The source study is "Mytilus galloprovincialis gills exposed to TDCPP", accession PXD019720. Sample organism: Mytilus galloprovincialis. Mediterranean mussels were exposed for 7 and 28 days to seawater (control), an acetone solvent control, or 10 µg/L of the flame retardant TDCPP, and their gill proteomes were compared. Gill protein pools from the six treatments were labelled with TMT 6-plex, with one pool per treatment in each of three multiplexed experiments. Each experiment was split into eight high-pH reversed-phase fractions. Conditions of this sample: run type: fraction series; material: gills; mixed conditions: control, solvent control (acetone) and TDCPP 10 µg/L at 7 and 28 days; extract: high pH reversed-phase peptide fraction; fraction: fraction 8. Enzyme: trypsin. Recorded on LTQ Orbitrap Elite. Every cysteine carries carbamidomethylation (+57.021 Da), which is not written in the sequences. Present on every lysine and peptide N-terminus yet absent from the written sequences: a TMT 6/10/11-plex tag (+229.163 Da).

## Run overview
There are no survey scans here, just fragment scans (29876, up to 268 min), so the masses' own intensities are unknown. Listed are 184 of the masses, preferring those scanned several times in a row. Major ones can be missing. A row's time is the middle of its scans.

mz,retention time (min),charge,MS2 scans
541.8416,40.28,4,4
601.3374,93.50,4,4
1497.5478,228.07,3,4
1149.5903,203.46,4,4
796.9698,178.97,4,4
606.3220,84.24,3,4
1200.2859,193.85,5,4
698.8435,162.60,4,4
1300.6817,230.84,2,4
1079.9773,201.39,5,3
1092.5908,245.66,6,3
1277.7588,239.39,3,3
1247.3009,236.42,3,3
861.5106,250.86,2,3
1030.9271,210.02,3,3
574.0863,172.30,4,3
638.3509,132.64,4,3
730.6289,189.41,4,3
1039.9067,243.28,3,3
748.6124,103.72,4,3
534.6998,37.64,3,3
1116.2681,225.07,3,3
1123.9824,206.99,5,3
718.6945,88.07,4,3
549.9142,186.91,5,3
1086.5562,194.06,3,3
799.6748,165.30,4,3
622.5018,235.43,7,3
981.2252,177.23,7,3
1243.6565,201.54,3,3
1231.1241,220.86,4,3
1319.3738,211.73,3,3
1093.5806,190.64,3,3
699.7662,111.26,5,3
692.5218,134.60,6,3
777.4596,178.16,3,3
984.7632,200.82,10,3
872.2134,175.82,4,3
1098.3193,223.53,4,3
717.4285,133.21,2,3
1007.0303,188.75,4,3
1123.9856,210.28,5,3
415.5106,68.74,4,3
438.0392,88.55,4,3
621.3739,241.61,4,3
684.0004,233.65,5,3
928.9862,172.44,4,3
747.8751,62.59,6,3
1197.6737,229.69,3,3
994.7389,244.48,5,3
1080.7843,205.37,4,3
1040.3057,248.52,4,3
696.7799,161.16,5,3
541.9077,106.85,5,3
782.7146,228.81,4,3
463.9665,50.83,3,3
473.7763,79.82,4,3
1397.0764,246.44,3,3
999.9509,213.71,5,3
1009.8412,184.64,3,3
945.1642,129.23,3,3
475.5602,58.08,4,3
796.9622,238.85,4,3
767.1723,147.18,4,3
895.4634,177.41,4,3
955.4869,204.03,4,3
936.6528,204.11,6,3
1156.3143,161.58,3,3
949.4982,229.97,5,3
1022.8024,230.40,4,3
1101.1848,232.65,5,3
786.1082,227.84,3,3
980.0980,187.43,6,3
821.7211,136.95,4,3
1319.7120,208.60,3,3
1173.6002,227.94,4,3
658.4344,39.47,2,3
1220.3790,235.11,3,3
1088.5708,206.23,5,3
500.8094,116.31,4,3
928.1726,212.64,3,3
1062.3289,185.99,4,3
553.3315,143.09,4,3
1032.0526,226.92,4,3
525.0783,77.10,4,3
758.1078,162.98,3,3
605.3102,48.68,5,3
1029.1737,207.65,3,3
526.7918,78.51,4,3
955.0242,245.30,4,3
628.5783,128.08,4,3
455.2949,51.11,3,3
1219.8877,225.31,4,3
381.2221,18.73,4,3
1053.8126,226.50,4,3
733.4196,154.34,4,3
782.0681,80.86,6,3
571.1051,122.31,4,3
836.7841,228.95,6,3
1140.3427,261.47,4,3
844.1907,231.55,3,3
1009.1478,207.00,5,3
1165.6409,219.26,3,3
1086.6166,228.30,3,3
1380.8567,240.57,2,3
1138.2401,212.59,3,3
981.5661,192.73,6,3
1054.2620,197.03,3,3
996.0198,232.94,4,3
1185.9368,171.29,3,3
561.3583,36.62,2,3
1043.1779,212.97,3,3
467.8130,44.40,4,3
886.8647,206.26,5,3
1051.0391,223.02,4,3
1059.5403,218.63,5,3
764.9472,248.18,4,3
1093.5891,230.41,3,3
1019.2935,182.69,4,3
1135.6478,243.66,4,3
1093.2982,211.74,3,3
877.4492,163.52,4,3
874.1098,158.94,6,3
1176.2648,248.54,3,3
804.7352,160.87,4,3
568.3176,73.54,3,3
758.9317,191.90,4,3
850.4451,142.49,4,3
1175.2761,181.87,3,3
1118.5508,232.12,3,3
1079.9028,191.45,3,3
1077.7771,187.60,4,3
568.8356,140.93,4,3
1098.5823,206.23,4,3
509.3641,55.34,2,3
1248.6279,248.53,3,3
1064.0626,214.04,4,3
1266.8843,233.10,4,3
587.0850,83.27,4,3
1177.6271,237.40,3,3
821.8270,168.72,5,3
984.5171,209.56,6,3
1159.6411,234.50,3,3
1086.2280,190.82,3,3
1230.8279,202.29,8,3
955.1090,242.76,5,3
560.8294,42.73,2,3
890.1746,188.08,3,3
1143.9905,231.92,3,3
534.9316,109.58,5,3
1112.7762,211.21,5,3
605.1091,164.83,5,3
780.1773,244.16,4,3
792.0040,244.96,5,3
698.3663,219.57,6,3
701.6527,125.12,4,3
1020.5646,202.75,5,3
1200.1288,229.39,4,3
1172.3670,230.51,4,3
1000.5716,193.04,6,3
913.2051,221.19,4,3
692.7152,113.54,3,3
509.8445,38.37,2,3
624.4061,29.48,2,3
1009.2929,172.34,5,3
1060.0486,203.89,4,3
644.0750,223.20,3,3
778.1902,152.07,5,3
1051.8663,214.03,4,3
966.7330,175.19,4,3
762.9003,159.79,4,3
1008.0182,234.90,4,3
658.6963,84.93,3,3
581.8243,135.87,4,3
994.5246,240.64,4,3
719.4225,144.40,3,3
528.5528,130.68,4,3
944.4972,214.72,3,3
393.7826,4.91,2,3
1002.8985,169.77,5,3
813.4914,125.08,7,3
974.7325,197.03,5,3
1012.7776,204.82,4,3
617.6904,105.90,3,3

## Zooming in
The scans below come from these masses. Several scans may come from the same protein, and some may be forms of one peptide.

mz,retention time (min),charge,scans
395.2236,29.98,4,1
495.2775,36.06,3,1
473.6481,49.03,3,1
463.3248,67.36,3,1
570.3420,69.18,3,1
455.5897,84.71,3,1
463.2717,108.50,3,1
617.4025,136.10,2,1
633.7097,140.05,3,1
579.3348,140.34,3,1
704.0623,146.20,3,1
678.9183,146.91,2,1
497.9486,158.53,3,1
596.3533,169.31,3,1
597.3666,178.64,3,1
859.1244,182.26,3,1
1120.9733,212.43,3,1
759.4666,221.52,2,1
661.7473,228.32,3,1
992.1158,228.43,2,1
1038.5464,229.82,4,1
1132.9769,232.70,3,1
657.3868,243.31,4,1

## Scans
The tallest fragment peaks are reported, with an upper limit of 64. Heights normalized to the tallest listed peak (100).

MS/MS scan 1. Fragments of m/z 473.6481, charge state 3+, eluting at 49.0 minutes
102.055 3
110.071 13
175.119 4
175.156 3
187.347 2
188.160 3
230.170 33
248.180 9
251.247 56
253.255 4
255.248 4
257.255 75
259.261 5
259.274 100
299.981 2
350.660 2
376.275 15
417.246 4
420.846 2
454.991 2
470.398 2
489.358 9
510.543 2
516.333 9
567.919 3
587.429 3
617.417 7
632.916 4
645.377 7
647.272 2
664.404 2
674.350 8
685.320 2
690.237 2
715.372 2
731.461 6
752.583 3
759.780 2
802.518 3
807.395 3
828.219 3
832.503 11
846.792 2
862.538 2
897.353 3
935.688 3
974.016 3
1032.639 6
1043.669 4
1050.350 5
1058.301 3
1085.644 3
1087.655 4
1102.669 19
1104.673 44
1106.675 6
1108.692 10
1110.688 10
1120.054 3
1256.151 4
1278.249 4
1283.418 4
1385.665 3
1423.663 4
Suggested sequence: KTNGIAK
ID confidence: 50%
Protein: Uncharacterized protein (MGAL_10B034504, A0A8B6GQD4), if the peptide is right
Peak labels: 230.170 is cleaved tag, 376.275 is y1, 587.429 is b1, 617.417 is y4, 731.461 is y5, 802.518 is b3, 832.503 is y6, 1043.669 is b6

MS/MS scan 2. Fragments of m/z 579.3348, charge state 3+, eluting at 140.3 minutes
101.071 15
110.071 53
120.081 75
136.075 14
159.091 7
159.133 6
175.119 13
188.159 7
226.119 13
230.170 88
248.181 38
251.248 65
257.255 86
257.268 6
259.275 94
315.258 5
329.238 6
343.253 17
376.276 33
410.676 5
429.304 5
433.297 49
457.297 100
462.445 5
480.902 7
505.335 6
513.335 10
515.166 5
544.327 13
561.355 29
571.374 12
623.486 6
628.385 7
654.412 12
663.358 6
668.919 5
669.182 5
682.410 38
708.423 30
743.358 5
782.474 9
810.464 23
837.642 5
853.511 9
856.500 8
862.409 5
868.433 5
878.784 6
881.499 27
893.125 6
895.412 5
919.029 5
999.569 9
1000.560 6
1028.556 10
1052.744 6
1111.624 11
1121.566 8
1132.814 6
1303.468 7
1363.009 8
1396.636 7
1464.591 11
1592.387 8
Suggested sequence: LNPQQAFFQGK
ID confidence: 99%
Protein: Sterol carrier protein 2 (MGAL_10B089767, A0A8B6FV39)
Peak labels: 101.071 is imm(Q), 120.081 is imm(F), 230.170 is cleaved tag, 315.258 is a1, 343.253 is b1, 376.276 is y1, 429.304 is a2, 433.297 is y2, 457.297 is b2, 544.327 is y3-NH3, 561.355 is y3, 654.412 is a4, 682.410 is b4, 708.423 is y4, 782.474 is a5, 810.464 is b5, 853.511 is a6, 881.499 is b6, 1028.556 is b7

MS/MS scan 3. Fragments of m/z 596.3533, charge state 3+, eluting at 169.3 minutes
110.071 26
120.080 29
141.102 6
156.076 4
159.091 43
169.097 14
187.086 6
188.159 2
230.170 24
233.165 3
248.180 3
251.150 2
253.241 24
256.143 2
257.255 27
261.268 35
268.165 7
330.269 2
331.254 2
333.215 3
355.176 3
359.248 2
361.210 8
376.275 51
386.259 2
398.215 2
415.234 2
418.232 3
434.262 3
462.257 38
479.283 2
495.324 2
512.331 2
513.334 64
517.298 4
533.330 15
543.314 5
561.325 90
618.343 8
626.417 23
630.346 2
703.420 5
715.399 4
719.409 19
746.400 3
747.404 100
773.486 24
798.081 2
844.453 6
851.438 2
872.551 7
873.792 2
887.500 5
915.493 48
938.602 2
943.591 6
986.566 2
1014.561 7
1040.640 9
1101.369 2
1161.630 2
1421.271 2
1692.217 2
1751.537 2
Suggested sequence: MTVWPAVFLHK
ID confidence: 99%
Protein: Mitochondria-eating protein C-terminal domain-containing protein (MGAL_10B076470, A0A8B6D420)
Peak labels: 110.071 is imm(H), 120.080 is imm(F), 141.102 is internal-PA-CO, 159.091 is imm(W), 169.097 is internal-PA, 230.170 is cleaved tag, 251.150 is internal-LH, 268.165 is internal-PAV, 333.215 is a1, 355.176 is internal-WPA, 359.248 is y1-NH3, 361.210 is b1, 376.275 is y1, 398.215 is internal-FLH, 415.234 is internal-PAVF, 434.262 is a2, 462.257 is b2, 495.324 is y2-H2O, 513.334 is y2, 533.330 is a3, 543.314 is b3-H2O, 561.325 is b3, 626.417 is y3, 719.409 is a4, 747.404 is b4, 773.486 is y4, 844.453 is b5, 872.551 is y5, 887.500 is a6, 915.493 is b6, 943.591 is y6, 986.566 is a7, 1014.561 is b7, 1040.640 is y7, 1161.630 is b8

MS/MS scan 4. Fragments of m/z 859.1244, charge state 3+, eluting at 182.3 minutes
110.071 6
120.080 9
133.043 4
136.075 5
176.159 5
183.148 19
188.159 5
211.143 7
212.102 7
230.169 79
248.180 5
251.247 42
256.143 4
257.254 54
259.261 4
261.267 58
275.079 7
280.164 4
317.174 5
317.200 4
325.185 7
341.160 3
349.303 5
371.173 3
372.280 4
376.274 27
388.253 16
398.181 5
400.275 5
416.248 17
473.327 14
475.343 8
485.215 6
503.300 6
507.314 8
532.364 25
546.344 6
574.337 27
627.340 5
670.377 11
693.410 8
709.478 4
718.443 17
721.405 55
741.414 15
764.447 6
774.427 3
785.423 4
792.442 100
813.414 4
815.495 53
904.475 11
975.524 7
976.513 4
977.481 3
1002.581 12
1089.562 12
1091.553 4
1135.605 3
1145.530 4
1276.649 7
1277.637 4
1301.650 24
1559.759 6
Suggested sequence: SVSAFAPICNPINCPWGVK
ID confidence: 99%
Protein: S-formylglutathione hydrolase (MGAL_10B010033, A0A8B6ED11)
Peak labels: 120.080 is imm(F), 133.043 is imm(C(cam)), 183.148 is internal-PI-CO, 211.143 is internal-PI, 212.102 is internal-NP, 230.169 is cleaved tag, 275.079 is internal-CN, 317.200 is b1, 325.185 is internal-NPI, 341.160 is internal-PWG, 371.173 is internal-PIC, 376.274 is y1, 475.343 is y2, 485.215 is internal-PICN, 503.300 is b3, 532.364 is y3, 546.344 is a4, 574.337 is b4, 693.410 is a5, 718.443 is y4, 721.405 is b5, 764.447 is a6, 774.427 is b6-H2O, 792.442 is b6, 815.495 is y5, 975.524 is y6, 1002.581 is b8, 1089.562 is y7, 1276.649 is b10

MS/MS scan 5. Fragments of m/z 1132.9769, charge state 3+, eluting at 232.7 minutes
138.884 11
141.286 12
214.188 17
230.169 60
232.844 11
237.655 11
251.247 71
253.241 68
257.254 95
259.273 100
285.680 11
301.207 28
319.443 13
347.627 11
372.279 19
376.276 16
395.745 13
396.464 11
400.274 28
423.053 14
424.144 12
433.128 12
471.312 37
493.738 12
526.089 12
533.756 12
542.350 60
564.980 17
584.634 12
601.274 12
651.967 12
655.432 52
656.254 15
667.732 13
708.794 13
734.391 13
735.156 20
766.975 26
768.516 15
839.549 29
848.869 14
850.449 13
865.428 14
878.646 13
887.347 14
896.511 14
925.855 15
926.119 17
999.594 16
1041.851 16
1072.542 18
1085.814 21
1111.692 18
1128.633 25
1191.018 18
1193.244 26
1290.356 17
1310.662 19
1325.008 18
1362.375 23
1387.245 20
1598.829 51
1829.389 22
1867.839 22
Suggested sequence: AVAALLAITDADKSPQMNEFLSYIK
ID confidence: 90%
Protein: Cullin-associated NEDD8-dissociated protein 1 (MGAL_10B048999, A0A8B6GZC3)
Peak labels: 230.169 is cleaved tag, 301.207 is b1, 372.279 is a2, 376.276 is y1, 400.274 is b2, 471.312 is b3, 542.350 is b4, 655.432 is b5, 768.516 is b6, 839.549 is b7, 999.594 is y6, 1128.633 is y7, 1598.829 is y11

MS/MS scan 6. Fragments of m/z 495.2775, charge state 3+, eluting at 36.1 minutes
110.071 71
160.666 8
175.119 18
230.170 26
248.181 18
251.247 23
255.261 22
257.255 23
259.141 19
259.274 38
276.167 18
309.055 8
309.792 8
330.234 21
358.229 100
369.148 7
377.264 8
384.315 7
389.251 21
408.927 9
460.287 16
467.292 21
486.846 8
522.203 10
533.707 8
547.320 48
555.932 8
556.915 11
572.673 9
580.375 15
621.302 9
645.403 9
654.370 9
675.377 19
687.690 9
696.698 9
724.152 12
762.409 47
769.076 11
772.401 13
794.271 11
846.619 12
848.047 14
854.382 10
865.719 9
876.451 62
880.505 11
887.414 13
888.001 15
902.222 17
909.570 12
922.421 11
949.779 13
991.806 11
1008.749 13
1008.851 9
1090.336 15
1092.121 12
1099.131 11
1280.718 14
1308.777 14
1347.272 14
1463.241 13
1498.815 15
Suggested sequence: QHLNSQSALTR
ID confidence: 99%
Protein: Cullin-associated NEDD8-dissociated protein 1 (MGAL_10B048999, A0A8B6GZC3)
Peak labels: 110.071 is imm(H), 175.119 is y1, 230.170 is cleaved tag, 259.141 is y2-NH3, 276.167 is y2, 330.234 is a1, 358.229 is b1, 389.251 is y3, 460.287 is y4, 467.292 is a2, 547.320 is y5, 580.375 is a3, 675.377 is y6, 762.409 is y7, 876.451 is y8

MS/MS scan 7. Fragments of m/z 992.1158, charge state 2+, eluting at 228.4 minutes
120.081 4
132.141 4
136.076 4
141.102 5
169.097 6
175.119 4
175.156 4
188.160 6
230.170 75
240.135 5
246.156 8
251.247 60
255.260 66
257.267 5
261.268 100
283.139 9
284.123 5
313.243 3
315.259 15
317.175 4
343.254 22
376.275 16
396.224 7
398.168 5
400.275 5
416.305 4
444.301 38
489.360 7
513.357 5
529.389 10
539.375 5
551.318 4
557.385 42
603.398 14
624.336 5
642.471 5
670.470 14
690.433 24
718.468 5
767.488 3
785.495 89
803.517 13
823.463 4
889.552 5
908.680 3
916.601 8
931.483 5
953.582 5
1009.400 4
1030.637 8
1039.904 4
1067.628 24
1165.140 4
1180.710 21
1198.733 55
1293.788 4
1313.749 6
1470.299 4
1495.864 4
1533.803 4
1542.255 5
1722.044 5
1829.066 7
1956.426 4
Suggested sequence: LTLIDPANLLSNLK
ID confidence: 99%
Protein: Cullin-associated NEDD8-dissociated protein 1 (MGAL_10B048999, A0A8B6GZC3)
Peak labels: 141.102 is internal-PA-CO, 169.097 is internal-PA, 230.170 is cleaved tag, 283.139 is internal-PAN, 284.123 is internal-DPA, 315.259 is a1, 343.254 is b1, 376.275 is y1, 396.224 is internal-PANL, 398.168 is internal-DPAN, 416.305 is a2, 444.301 is b2, 489.360 is y2, 529.389 is a3, 539.375 is b3-H2O, 557.385 is b3, 603.398 is y3, 642.471 is a4, 670.470 is b4, 690.433 is y4, 767.488 is b5-H2O, 785.495 is b5, 803.517 is y5, 916.601 is y6, 953.582 is b7, 1030.637 is y7, 1067.628 is b8, 1180.710 is b9, 1198.733 is y9, 1293.788 is b10, 1313.749 is y10

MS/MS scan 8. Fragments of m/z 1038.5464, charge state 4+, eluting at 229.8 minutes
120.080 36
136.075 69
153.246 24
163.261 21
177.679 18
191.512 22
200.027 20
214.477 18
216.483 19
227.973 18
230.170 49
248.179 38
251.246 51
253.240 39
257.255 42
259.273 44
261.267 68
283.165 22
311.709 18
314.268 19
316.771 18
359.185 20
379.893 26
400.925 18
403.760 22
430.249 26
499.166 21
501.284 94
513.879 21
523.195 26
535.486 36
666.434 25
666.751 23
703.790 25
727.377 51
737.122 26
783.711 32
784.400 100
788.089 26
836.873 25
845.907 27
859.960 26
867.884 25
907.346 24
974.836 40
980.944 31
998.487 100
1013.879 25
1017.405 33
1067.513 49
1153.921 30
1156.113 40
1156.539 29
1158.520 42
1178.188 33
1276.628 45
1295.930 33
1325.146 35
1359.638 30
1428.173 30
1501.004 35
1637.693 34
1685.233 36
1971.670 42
Suggested sequence: EAAPEGVDCYFDNVGGEFTLSVLKNMKLFGR
ID confidence: 60%
Protein: Prostaglandin reductase 1 (MGAL_10B049295, A0A8B6GK88), if the peptide is right
Peak labels: 120.080 is imm(F), 136.075 is imm(Y), 230.170 is cleaved tag, 430.249 is b2, 501.284 is b3, 727.377 is b5, 784.400 is b6, 998.487 is b8, 1158.520 is b9, 1178.188 is y17++

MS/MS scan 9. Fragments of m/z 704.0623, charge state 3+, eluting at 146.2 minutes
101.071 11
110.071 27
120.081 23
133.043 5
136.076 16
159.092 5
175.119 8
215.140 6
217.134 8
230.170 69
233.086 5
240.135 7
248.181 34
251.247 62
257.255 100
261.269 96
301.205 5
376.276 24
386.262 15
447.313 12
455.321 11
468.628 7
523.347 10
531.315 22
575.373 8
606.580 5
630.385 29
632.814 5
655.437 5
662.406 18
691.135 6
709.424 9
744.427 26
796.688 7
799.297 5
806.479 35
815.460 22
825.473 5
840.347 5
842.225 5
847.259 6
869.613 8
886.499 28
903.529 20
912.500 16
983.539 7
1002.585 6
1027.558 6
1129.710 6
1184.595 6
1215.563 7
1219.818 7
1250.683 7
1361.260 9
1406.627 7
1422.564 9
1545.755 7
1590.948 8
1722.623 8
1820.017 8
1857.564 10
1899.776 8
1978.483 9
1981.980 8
Suggested sequence: AMVVNAAQLASYSQAK
ID confidence: 99%
Protein: Solute carrier family 25 (Mitochondrial oxoglutarate transporter), member 11 (MGAL_10B026919, A0A8B6HFA9)
Peak labels: 101.071 is imm(Q), 136.076 is imm(Y), 230.170 is cleaved tag, 301.205 is b1, 376.276 is y1, 447.313 is y2, 531.315 is b3, 575.373 is y3, 630.385 is b4, 662.406 is y4, 744.427 is b5, 815.460 is b6, 825.473 is y5, 886.499 is b7, 912.500 is y6, 983.539 is y7

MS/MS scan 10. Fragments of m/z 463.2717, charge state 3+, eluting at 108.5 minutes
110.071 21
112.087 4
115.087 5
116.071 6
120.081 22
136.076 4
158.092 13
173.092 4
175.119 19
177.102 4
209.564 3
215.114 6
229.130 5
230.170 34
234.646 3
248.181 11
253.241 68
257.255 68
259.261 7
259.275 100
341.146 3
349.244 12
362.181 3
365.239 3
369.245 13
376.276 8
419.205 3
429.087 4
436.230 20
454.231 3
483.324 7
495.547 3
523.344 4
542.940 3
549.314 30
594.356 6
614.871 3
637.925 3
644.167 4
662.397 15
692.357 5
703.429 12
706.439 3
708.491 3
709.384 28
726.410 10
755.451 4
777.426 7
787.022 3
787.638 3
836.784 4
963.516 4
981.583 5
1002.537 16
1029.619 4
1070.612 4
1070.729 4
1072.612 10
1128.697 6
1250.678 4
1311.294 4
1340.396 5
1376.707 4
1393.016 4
Suggested sequence: RPQDILGFGR
ID confidence: 99%
Protein: NADH dehydrogenase (Ubiquinone) 1 alpha subcomplex subunit 10 (MGAL_10B001464, A0A8B6EMD6)
Peak labels: 112.087 is imm(R-NH3), 120.081 is imm(F), 158.092 is y1-NH3, 175.119 is y1, 215.114 is y2-NH3, 230.170 is cleaved tag, 341.146 is internal-PQD, 362.181 is y3-NH3, 419.205 is y4-NH3, 436.230 is y4, 454.231 is internal-PQDI, 483.324 is b2, 549.314 is y5, 594.356 is b3-NH3, 662.397 is y6, 709.384 is b4-NH3, 726.410 is b4, 777.426 is y7, 1002.537 is y9

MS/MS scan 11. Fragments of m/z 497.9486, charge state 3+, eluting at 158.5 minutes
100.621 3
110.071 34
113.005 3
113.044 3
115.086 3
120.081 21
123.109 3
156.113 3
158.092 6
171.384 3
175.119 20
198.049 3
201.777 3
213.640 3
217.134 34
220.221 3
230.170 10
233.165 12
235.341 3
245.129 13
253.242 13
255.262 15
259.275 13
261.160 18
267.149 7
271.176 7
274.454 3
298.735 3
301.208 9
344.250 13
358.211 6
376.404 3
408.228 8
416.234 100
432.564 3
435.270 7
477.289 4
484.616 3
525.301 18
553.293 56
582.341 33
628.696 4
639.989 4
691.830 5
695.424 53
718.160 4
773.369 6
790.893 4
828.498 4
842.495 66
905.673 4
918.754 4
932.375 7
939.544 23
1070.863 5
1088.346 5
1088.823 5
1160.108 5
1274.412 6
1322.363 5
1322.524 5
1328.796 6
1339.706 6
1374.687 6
Suggested sequence: ADHPFLFFIR
ID confidence: 99%
Protein: Serpin B (MGAL_10B038570, A0A8B6BUF8)
Peak labels: 110.071 is imm(H), 120.081 is imm(F), 158.092 is y1-NH3, 175.119 is y1, 217.134 is internal-PF-CO, 230.170 is cleaved tag, 233.165 is internal-FL-CO, 245.129 is internal-PF, 261.160 is internal-FL, 271.176 is y2-NH3, 301.208 is b1, 358.211 is internal-PFL, 408.228 is internal-FLF, 416.234 is b2, 435.270 is y3, 525.301 is a3, 553.293 is b3, 582.341 is y4, 695.424 is y5, 842.495 is y6, 939.544 is y7

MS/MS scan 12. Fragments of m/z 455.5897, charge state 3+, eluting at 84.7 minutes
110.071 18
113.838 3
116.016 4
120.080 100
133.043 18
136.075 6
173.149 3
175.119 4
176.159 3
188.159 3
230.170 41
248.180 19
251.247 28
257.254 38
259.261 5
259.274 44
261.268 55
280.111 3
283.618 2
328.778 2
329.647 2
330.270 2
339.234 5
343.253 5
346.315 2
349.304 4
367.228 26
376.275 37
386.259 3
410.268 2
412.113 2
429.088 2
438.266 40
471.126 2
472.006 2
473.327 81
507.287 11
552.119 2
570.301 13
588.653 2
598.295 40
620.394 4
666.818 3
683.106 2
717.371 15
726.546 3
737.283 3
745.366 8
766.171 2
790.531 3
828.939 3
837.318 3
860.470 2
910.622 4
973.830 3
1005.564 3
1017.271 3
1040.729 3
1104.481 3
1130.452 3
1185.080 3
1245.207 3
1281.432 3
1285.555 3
Suggested sequence: HACFFPK
ID confidence: 98%
Protein: Tyrosine-protein kinase (MGAL_10B061518, A0A8B6GTZ4)
Peak labels: 110.071 is imm(H), 120.080 is imm(F), 133.043 is imm(C(cam)), 230.170 is cleaved tag, 339.234 is a1, 367.228 is b1, 376.275 is y1, 410.268 is a2, 438.266 is b2, 473.327 is y2, 570.301 is a3, 598.295 is b3, 620.394 is y3, 717.371 is a4, 745.366 is b4

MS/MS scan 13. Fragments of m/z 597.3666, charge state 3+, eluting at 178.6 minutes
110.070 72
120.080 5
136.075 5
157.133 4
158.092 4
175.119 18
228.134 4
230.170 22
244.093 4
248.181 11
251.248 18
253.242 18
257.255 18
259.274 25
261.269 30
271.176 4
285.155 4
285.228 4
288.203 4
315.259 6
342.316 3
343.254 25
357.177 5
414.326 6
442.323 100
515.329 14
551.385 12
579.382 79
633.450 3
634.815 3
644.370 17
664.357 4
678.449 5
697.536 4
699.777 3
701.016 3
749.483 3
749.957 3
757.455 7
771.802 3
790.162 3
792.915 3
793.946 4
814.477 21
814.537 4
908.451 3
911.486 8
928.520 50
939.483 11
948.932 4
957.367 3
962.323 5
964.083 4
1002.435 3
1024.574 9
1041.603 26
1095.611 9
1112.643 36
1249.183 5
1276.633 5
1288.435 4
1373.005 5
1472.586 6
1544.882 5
Suggested sequence: IVHVALNGLENILR
ID confidence: 99%
Protein: Importin subunit alpha (MGAL_10B011158, A0A8B6EZB4)
Peak labels: 110.070 is imm(H), 158.092 is y1-NH3, 175.119 is y1, 228.134 is internal-LN, 230.170 is cleaved tag, 244.093 is internal-EN, 271.176 is y2-NH3, 285.155 is internal-LNG, 288.203 is y2, 315.259 is a1, 343.254 is b1, 357.177 is internal-LEN, 414.326 is a2, 442.323 is b2, 515.329 is y4, 551.385 is a3, 579.382 is b3, 644.370 is y5, 678.449 is b4, 749.483 is b5, 757.455 is y6, 814.477 is y7, 911.486 is y8-NH3, 928.520 is y8, 1024.574 is y9-NH3, 1041.603 is y9, 1095.611 is y10-NH3, 1112.643 is y10

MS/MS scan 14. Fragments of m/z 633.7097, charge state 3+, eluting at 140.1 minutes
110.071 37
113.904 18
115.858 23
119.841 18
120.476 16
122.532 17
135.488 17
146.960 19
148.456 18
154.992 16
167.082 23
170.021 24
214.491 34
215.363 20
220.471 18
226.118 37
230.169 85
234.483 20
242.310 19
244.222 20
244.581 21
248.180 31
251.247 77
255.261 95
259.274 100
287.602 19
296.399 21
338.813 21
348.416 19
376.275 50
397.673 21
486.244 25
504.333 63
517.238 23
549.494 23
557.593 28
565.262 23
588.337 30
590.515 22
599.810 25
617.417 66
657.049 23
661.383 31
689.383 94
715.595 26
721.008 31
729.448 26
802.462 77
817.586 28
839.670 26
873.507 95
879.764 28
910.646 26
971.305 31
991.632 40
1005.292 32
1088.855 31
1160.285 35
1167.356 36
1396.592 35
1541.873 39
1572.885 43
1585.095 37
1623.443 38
Suggested sequence: LMNTLAPSPQLQK
ID confidence: 99%
Protein: Transgelin (MGAL_10B074503, A0A8B6CWL2)
Peak labels: 230.169 is cleaved tag, 376.275 is y1, 504.333 is y2, 588.337 is b3, 617.417 is y3, 689.383 is b4, 802.462 is b5, 873.507 is b6

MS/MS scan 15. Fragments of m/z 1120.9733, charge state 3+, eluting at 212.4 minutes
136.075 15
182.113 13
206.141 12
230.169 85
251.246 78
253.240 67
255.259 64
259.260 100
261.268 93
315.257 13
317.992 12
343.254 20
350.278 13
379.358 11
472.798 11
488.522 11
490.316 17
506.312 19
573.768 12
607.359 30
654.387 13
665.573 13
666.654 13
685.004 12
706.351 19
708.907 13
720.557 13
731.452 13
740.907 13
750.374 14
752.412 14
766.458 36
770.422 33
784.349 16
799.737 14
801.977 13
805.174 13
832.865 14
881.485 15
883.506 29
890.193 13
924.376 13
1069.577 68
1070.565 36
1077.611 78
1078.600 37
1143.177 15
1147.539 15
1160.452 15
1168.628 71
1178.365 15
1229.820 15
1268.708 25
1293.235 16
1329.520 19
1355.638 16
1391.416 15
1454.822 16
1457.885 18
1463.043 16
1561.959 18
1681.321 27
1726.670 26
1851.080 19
Suggested sequence: LYTYIGEVVVSVNPYKPVDIYNK
ID confidence: 99%
Protein: Uncharacterized protein (MGAL_10B071520, A0A8B6BPN7)
Peak labels: 136.075 is imm(Y), 230.169 is cleaved tag, 315.257 is a1, 343.254 is b1, 490.316 is y2, 506.312 is b2, 607.359 is b3, 752.412 is b4-H2O, 766.458 is y4, 770.422 is b4, 881.485 is y5, 883.506 is b5, 1069.577 is b7, 1077.611 is y7, 1168.628 is b8

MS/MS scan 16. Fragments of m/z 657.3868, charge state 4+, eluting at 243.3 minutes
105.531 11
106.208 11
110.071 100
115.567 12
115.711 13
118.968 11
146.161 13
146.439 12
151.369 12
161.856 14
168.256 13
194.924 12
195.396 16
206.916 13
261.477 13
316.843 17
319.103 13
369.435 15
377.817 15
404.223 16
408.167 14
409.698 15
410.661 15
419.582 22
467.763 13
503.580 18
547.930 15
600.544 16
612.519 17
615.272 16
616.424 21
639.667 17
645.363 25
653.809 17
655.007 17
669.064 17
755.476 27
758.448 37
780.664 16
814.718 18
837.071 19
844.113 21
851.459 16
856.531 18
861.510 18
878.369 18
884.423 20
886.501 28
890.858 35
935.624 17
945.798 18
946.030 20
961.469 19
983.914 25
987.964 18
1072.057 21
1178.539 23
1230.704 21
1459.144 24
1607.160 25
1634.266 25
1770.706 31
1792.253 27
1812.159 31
Suggested sequence: ALILDTIHAIDVVHQLLQAGTR
ID confidence: 90%
Protein: Cytoplasmic dynein 2 heavy chain 1 (MGAL_10B034164, A0A8B6GUP3)
Peak labels: 110.071 is imm(H), 404.223 is y4, 645.363 is y6, 755.476 is b5, 758.448 is y7, 856.531 is b6, 886.501 is y8

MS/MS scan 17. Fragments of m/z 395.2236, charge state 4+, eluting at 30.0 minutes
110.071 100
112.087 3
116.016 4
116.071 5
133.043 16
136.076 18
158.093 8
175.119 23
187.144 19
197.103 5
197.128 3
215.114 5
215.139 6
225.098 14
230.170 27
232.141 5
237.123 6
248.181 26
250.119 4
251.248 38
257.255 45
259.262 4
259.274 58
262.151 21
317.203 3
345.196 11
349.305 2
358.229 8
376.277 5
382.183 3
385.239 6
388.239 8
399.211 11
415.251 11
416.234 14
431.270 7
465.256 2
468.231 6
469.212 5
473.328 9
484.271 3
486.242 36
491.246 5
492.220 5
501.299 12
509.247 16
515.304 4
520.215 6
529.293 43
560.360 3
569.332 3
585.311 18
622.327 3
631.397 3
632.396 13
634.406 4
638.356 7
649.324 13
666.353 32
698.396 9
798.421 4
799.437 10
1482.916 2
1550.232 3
Suggested sequence: QGNHITLVSHSR
ID confidence: 99%
Protein: Pyruvate dehydrogenase E1 component subunit beta (MGAL_10B004524, A0A8B6FHZ6)
Peak labels: 110.071 is imm(H), 112.087 is imm(R-NH3), 158.093 is y1-NH3, 175.119 is y1, 187.144 is internal-IT-CO, 197.103 is internal-SH-CO, 197.128 is internal-IT-H2O, 215.139 is internal-IT, 225.098 is internal-SH, 230.170 is cleaved tag, 262.151 is y2, 358.229 is b1, 382.183 is y3-NH3, 399.211 is y3, 415.251 is b2, 468.231 is y4-H2O, 469.212 is y4-NH3, 486.242 is y4, 501.299 is a3, 529.293 is b3, 585.311 is y5, 638.356 is a4, 649.324 is b4-NH3, 666.353 is b4, 698.396 is y6, 799.437 is y7

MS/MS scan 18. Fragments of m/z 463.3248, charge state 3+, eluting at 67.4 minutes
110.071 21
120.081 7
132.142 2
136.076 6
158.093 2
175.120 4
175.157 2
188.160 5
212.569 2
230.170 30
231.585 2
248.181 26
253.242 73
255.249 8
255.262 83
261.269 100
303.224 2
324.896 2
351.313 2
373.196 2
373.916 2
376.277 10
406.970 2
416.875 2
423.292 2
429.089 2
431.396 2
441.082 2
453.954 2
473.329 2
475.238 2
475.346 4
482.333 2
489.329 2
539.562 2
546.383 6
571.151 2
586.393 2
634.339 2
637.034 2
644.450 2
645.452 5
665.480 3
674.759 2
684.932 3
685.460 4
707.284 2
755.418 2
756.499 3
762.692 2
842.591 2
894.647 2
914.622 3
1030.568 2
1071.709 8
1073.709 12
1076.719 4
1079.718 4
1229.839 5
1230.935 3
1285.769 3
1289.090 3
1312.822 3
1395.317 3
Suggested sequence: GKVVAVK
ID confidence: 85%
Protein: Tyrosine-protein kinase (MGAL_10B061518, A0A8B6GTZ4)
Peak labels: 230.170 is cleaved tag, 376.277 is y1, 475.346 is y2, 546.383 is y3, 644.450 is b2, 645.452 is y4, 842.591 is b4

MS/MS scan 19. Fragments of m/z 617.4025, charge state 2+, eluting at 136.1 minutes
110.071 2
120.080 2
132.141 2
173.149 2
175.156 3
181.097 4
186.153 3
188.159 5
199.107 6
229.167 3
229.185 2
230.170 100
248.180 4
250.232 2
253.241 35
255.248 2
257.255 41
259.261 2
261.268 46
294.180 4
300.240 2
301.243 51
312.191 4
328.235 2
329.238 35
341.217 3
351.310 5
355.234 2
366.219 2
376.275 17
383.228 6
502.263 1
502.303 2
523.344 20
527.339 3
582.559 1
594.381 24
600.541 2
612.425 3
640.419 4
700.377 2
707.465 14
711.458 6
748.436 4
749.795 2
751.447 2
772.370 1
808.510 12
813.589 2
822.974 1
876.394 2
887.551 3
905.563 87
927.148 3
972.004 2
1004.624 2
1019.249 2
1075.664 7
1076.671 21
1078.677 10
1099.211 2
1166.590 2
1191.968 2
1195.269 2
Suggested sequence: VPTLAFK
ID confidence: 99%
Protein: Transgelin (MGAL_10B074503, A0A8B6CWL2)
Peak labels: 120.080 is imm(F), 181.097 is internal-PT-H2O, 199.107 is internal-PT, 230.170 is cleaved tag, 294.180 is internal-PTL-H2O, 301.243 is a1, 312.191 is internal-PTL, 329.238 is b1, 376.275 is y1, 383.228 is internal-PTLA, 523.344 is y2, 527.339 is b3, 594.381 is y3, 612.425 is a4, 640.419 is b4, 707.465 is y4, 711.458 is b5, 808.510 is y5, 887.551 is y6-H2O, 905.563 is y6

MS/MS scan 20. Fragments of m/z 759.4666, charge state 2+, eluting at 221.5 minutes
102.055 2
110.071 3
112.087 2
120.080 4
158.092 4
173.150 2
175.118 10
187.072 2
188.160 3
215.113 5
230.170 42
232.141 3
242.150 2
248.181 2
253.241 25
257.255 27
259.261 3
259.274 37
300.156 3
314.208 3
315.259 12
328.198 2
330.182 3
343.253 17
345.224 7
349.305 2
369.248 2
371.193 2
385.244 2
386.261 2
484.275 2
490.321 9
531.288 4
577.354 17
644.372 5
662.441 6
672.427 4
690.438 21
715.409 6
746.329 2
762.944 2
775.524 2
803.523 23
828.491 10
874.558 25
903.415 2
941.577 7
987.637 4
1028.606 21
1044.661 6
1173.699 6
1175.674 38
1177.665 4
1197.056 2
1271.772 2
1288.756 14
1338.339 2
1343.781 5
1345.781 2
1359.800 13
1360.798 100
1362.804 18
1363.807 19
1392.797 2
Suggested sequence: LFSLLALGEIGR
ID confidence: 99%
Protein: Cullin-associated NEDD8-dissociated protein 1 (MGAL_10B048999, A0A8B6GZC3)
Peak labels: 102.055 is imm(E), 112.087 is imm(R-NH3), 120.080 is imm(F), 158.092 is y1-NH3, 175.118 is y1, 187.072 is internal-GE, 215.113 is y2-NH3, 230.170 is cleaved tag, 232.141 is y2, 242.150 is internal-ALG, 300.156 is internal-LGE, 314.208 is internal-SLL, 315.259 is a1, 328.198 is y3-NH3, 343.253 is b1, 345.224 is y3, 371.193 is internal-ALGE, 385.244 is internal-SLLA, 490.321 is b2, 531.288 is y5, 577.354 is b3, 644.372 is y6, 662.441 is a4, 672.427 is b4-H2O, 690.438 is b4, 715.409 is y7, 775.524 is a5, 803.523 is b5, 828.491 is y8, 874.558 is b6, 941.577 is y9, 987.637 is b7, 1028.606 is y10, 1044.661 is b8, 1173.699 is b9, 1175.674 is y11

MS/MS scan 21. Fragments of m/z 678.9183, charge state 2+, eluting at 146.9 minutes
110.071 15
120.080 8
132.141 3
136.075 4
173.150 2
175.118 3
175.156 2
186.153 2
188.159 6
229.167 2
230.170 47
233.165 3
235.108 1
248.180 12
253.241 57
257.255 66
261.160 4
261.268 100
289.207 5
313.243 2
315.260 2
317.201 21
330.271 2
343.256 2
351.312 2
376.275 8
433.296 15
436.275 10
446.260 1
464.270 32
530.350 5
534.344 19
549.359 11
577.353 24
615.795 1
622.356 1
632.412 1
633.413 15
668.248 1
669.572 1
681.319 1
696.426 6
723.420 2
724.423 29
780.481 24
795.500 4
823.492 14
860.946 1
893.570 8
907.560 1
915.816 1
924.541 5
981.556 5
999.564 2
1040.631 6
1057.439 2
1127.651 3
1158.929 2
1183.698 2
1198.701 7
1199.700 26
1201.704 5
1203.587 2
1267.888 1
Suggested sequence: SFIFVTGK
ID confidence: 99%
Protein: Neural cell adhesion molecule (MGAL_10B029499, A0A8B6EE91)
Peak labels: 120.080 is imm(F), 230.170 is cleaved tag, 289.207 is a1, 317.201 is b1, 376.275 is y1, 433.296 is y2, 436.275 is a2, 446.260 is b2-H2O, 464.270 is b2, 534.344 is y3, 549.359 is a3, 577.353 is b3, 633.413 is y4, 696.426 is a4, 724.423 is b4, 780.481 is y5, 795.500 is a5, 823.492 is b5, 893.570 is y6, 924.541 is b6, 981.556 is b7, 1040.631 is y7

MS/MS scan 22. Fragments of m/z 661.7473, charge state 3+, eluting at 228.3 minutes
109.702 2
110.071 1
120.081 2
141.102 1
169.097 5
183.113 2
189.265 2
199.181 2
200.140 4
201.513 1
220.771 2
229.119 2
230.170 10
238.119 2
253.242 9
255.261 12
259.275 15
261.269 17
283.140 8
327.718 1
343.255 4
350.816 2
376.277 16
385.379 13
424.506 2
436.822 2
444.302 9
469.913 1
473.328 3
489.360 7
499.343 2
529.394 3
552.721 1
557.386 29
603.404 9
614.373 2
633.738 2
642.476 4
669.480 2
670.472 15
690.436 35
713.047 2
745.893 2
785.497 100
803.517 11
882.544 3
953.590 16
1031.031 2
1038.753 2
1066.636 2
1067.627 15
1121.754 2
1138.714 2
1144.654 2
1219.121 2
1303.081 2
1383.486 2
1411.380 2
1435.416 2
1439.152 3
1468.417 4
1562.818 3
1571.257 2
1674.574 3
Same neutral mass as scan 7, in a different charge state and at about the same time. The peaks in common include that scan's b5, b7, b8, y1, y2, y3, y4 and y5.
Suggested sequence: LTLIDPANLLSNLK
ID confidence: 99%
Protein: Cullin-associated NEDD8-dissociated protein 1 (MGAL_10B048999, A0A8B6GZC3)
Peak labels: 141.102 is internal-PA-CO, 169.097 is internal-PA, 229.119 is internal-ID, 230.170 is cleaved tag, 283.140 is internal-PAN, 343.255 is b1, 376.277 is y1, 444.302 is b2, 489.360 is y2, 529.394 is a3, 557.386 is b3, 603.404 is y3, 642.476 is a4, 670.472 is b4, 690.436 is y4, 785.497 is b5, 803.517 is y5, 882.544 is b6, 953.590 is b7, 1067.627 is b8

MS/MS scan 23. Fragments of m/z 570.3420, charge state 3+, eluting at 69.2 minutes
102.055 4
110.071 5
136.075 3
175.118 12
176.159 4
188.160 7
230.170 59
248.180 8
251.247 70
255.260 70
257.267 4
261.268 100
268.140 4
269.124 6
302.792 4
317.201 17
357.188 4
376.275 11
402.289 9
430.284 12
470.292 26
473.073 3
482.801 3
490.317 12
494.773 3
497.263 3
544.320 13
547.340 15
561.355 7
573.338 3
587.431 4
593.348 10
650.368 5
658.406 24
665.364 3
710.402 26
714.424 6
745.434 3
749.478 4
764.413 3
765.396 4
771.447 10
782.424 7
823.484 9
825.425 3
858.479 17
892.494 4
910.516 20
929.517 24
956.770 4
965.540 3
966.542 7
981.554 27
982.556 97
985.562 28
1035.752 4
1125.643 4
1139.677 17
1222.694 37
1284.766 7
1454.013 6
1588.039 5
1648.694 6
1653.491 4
Suggested sequence: TRPPVASGAVGLAQR
ID confidence: 90%
Protein: Medium-chain specific acyl-CoA dehydrogenase, mitochondrial (MGAL_10B094572, A0A8B6GGQ7)
Peak labels: 175.118 is y1, 230.170 is cleaved tag, 357.188 is y3-NH3, 470.292 is b2-NH3, 544.320 is y5, 714.424 is y7, 771.447 is y8, 858.479 is y9, 929.517 is y10, 1125.643 is y12

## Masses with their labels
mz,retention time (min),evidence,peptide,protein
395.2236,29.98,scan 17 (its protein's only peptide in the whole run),QGNHITLVSHSR,Pyruvate dehydrogenase E1 component subunit beta (A0A8B6FHZ6) (rests on one peptide)
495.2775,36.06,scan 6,QHLNSQSALTR,Cullin-associated NEDD8-dissociated protein 1 (A0A8B6GZC3)
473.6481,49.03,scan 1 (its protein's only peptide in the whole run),KTNGIAK (uncertain),"Uncharacterized protein (A0A8B6GQD4), if the peptide is right (rests on one peptide)"
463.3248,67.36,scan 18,GKVVAVK,Tyrosine-protein kinase (A0A8B6GTZ4)
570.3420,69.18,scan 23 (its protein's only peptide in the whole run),TRPPVASGAVGLAQR,"Medium-chain specific acyl-CoA dehydrogenase, mitochondrial (A0A8B6GGQ7) (rests on one peptide)"
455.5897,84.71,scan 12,HACFFPK,Tyrosine-protein kinase (A0A8B6GTZ4)
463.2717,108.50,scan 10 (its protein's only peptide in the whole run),RPQDILGFGR,NADH dehydrogenase (Ubiquinone) 1 alpha subcomplex subunit 10 (A0A8B6EMD6) (rests on one peptide)
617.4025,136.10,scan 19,VPTLAFK,Transgelin (A0A8B6CWL2)
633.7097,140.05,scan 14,LMNTLAPSPQLQK,Transgelin (A0A8B6CWL2)
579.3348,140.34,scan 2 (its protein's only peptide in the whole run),LNPQQAFFQGK,Sterol carrier protein 2 (A0A8B6FV39) (rests on one peptide)
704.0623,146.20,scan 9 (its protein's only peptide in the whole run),AMVVNAAQLASYSQAK,"Solute carrier family 25 (Mitochondrial oxoglutarate transporter), member 11 (A0A8B6HFA9) (rests on one peptide)"
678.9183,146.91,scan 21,SFIFVTGK,Neural cell adhesion molecule (A0A8B6EE91)
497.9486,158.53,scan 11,ADHPFLFFIR,Serpin B (A0A8B6BUF8)
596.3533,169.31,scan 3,MTVWPAVFLHK,Mitochondria-eating protein C-terminal domain-containing protein (A0A8B6D420)
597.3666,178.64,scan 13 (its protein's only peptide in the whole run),IVHVALNGLENILR,Importin subunit alpha (A0A8B6EZB4) (rests on one peptide)
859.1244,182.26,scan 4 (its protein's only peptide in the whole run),SVSAFAPICNPINCPWGVK,S-formylglutathione hydrolase (A0A8B6ED11) (rests on one peptide)
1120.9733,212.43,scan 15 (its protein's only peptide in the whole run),LYTYIGEVVVSVNPYKPVDIYNK,Uncharacterized protein (A0A8B6BPN7) (rests on one peptide)
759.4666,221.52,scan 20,LFSLLALGEIGR,Cullin-associated NEDD8-dissociated protein 1 (A0A8B6GZC3)
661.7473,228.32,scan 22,LTLIDPANLLSNLK,Cullin-associated NEDD8-dissociated protein 1 (A0A8B6GZC3)
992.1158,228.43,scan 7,LTLIDPANLLSNLK,Cullin-associated NEDD8-dissociated protein 1 (A0A8B6GZC3)
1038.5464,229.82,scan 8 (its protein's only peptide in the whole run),EAAPEGVDCYFDNVGGEFTLSVLKNMKLFGR (uncertain),"Prostaglandin reductase 1 (A0A8B6GK88), if the peptide is right (rests on one peptide)"
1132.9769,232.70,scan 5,AVAALLAITDADKSPQMNEFLSYIK,Cullin-associated NEDD8-dissociated protein 1 (A0A8B6GZC3)
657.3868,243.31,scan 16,ALILDTIHAIDVVHQLLQAGTR,Cytoplasmic dynein 2 heavy chain 1 (A0A8B6GUP3)

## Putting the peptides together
- Scans 5, 6, 7, 20 and 22: 4 peptides of Cullin-associated NEDD8-dissociated protein 1 (MGAL_10B048999, A0A8B6GZC3). These scans cover residues 802-813, 929-953 and 1150-1174 of its 1203 residues.
- Scans 12 and 18: 2 peptides of Tyrosine-protein kinase (MGAL_10B061518, A0A8B6GTZ4). These scans cover residues 115-121 and 400-406 of its 645 residues.
- Scans 14 and 19: 2 peptides of Transgelin (MGAL_10B074503, A0A8B6CWL2). These scans cover residues 64-76 and 82-88 of its 193 residues.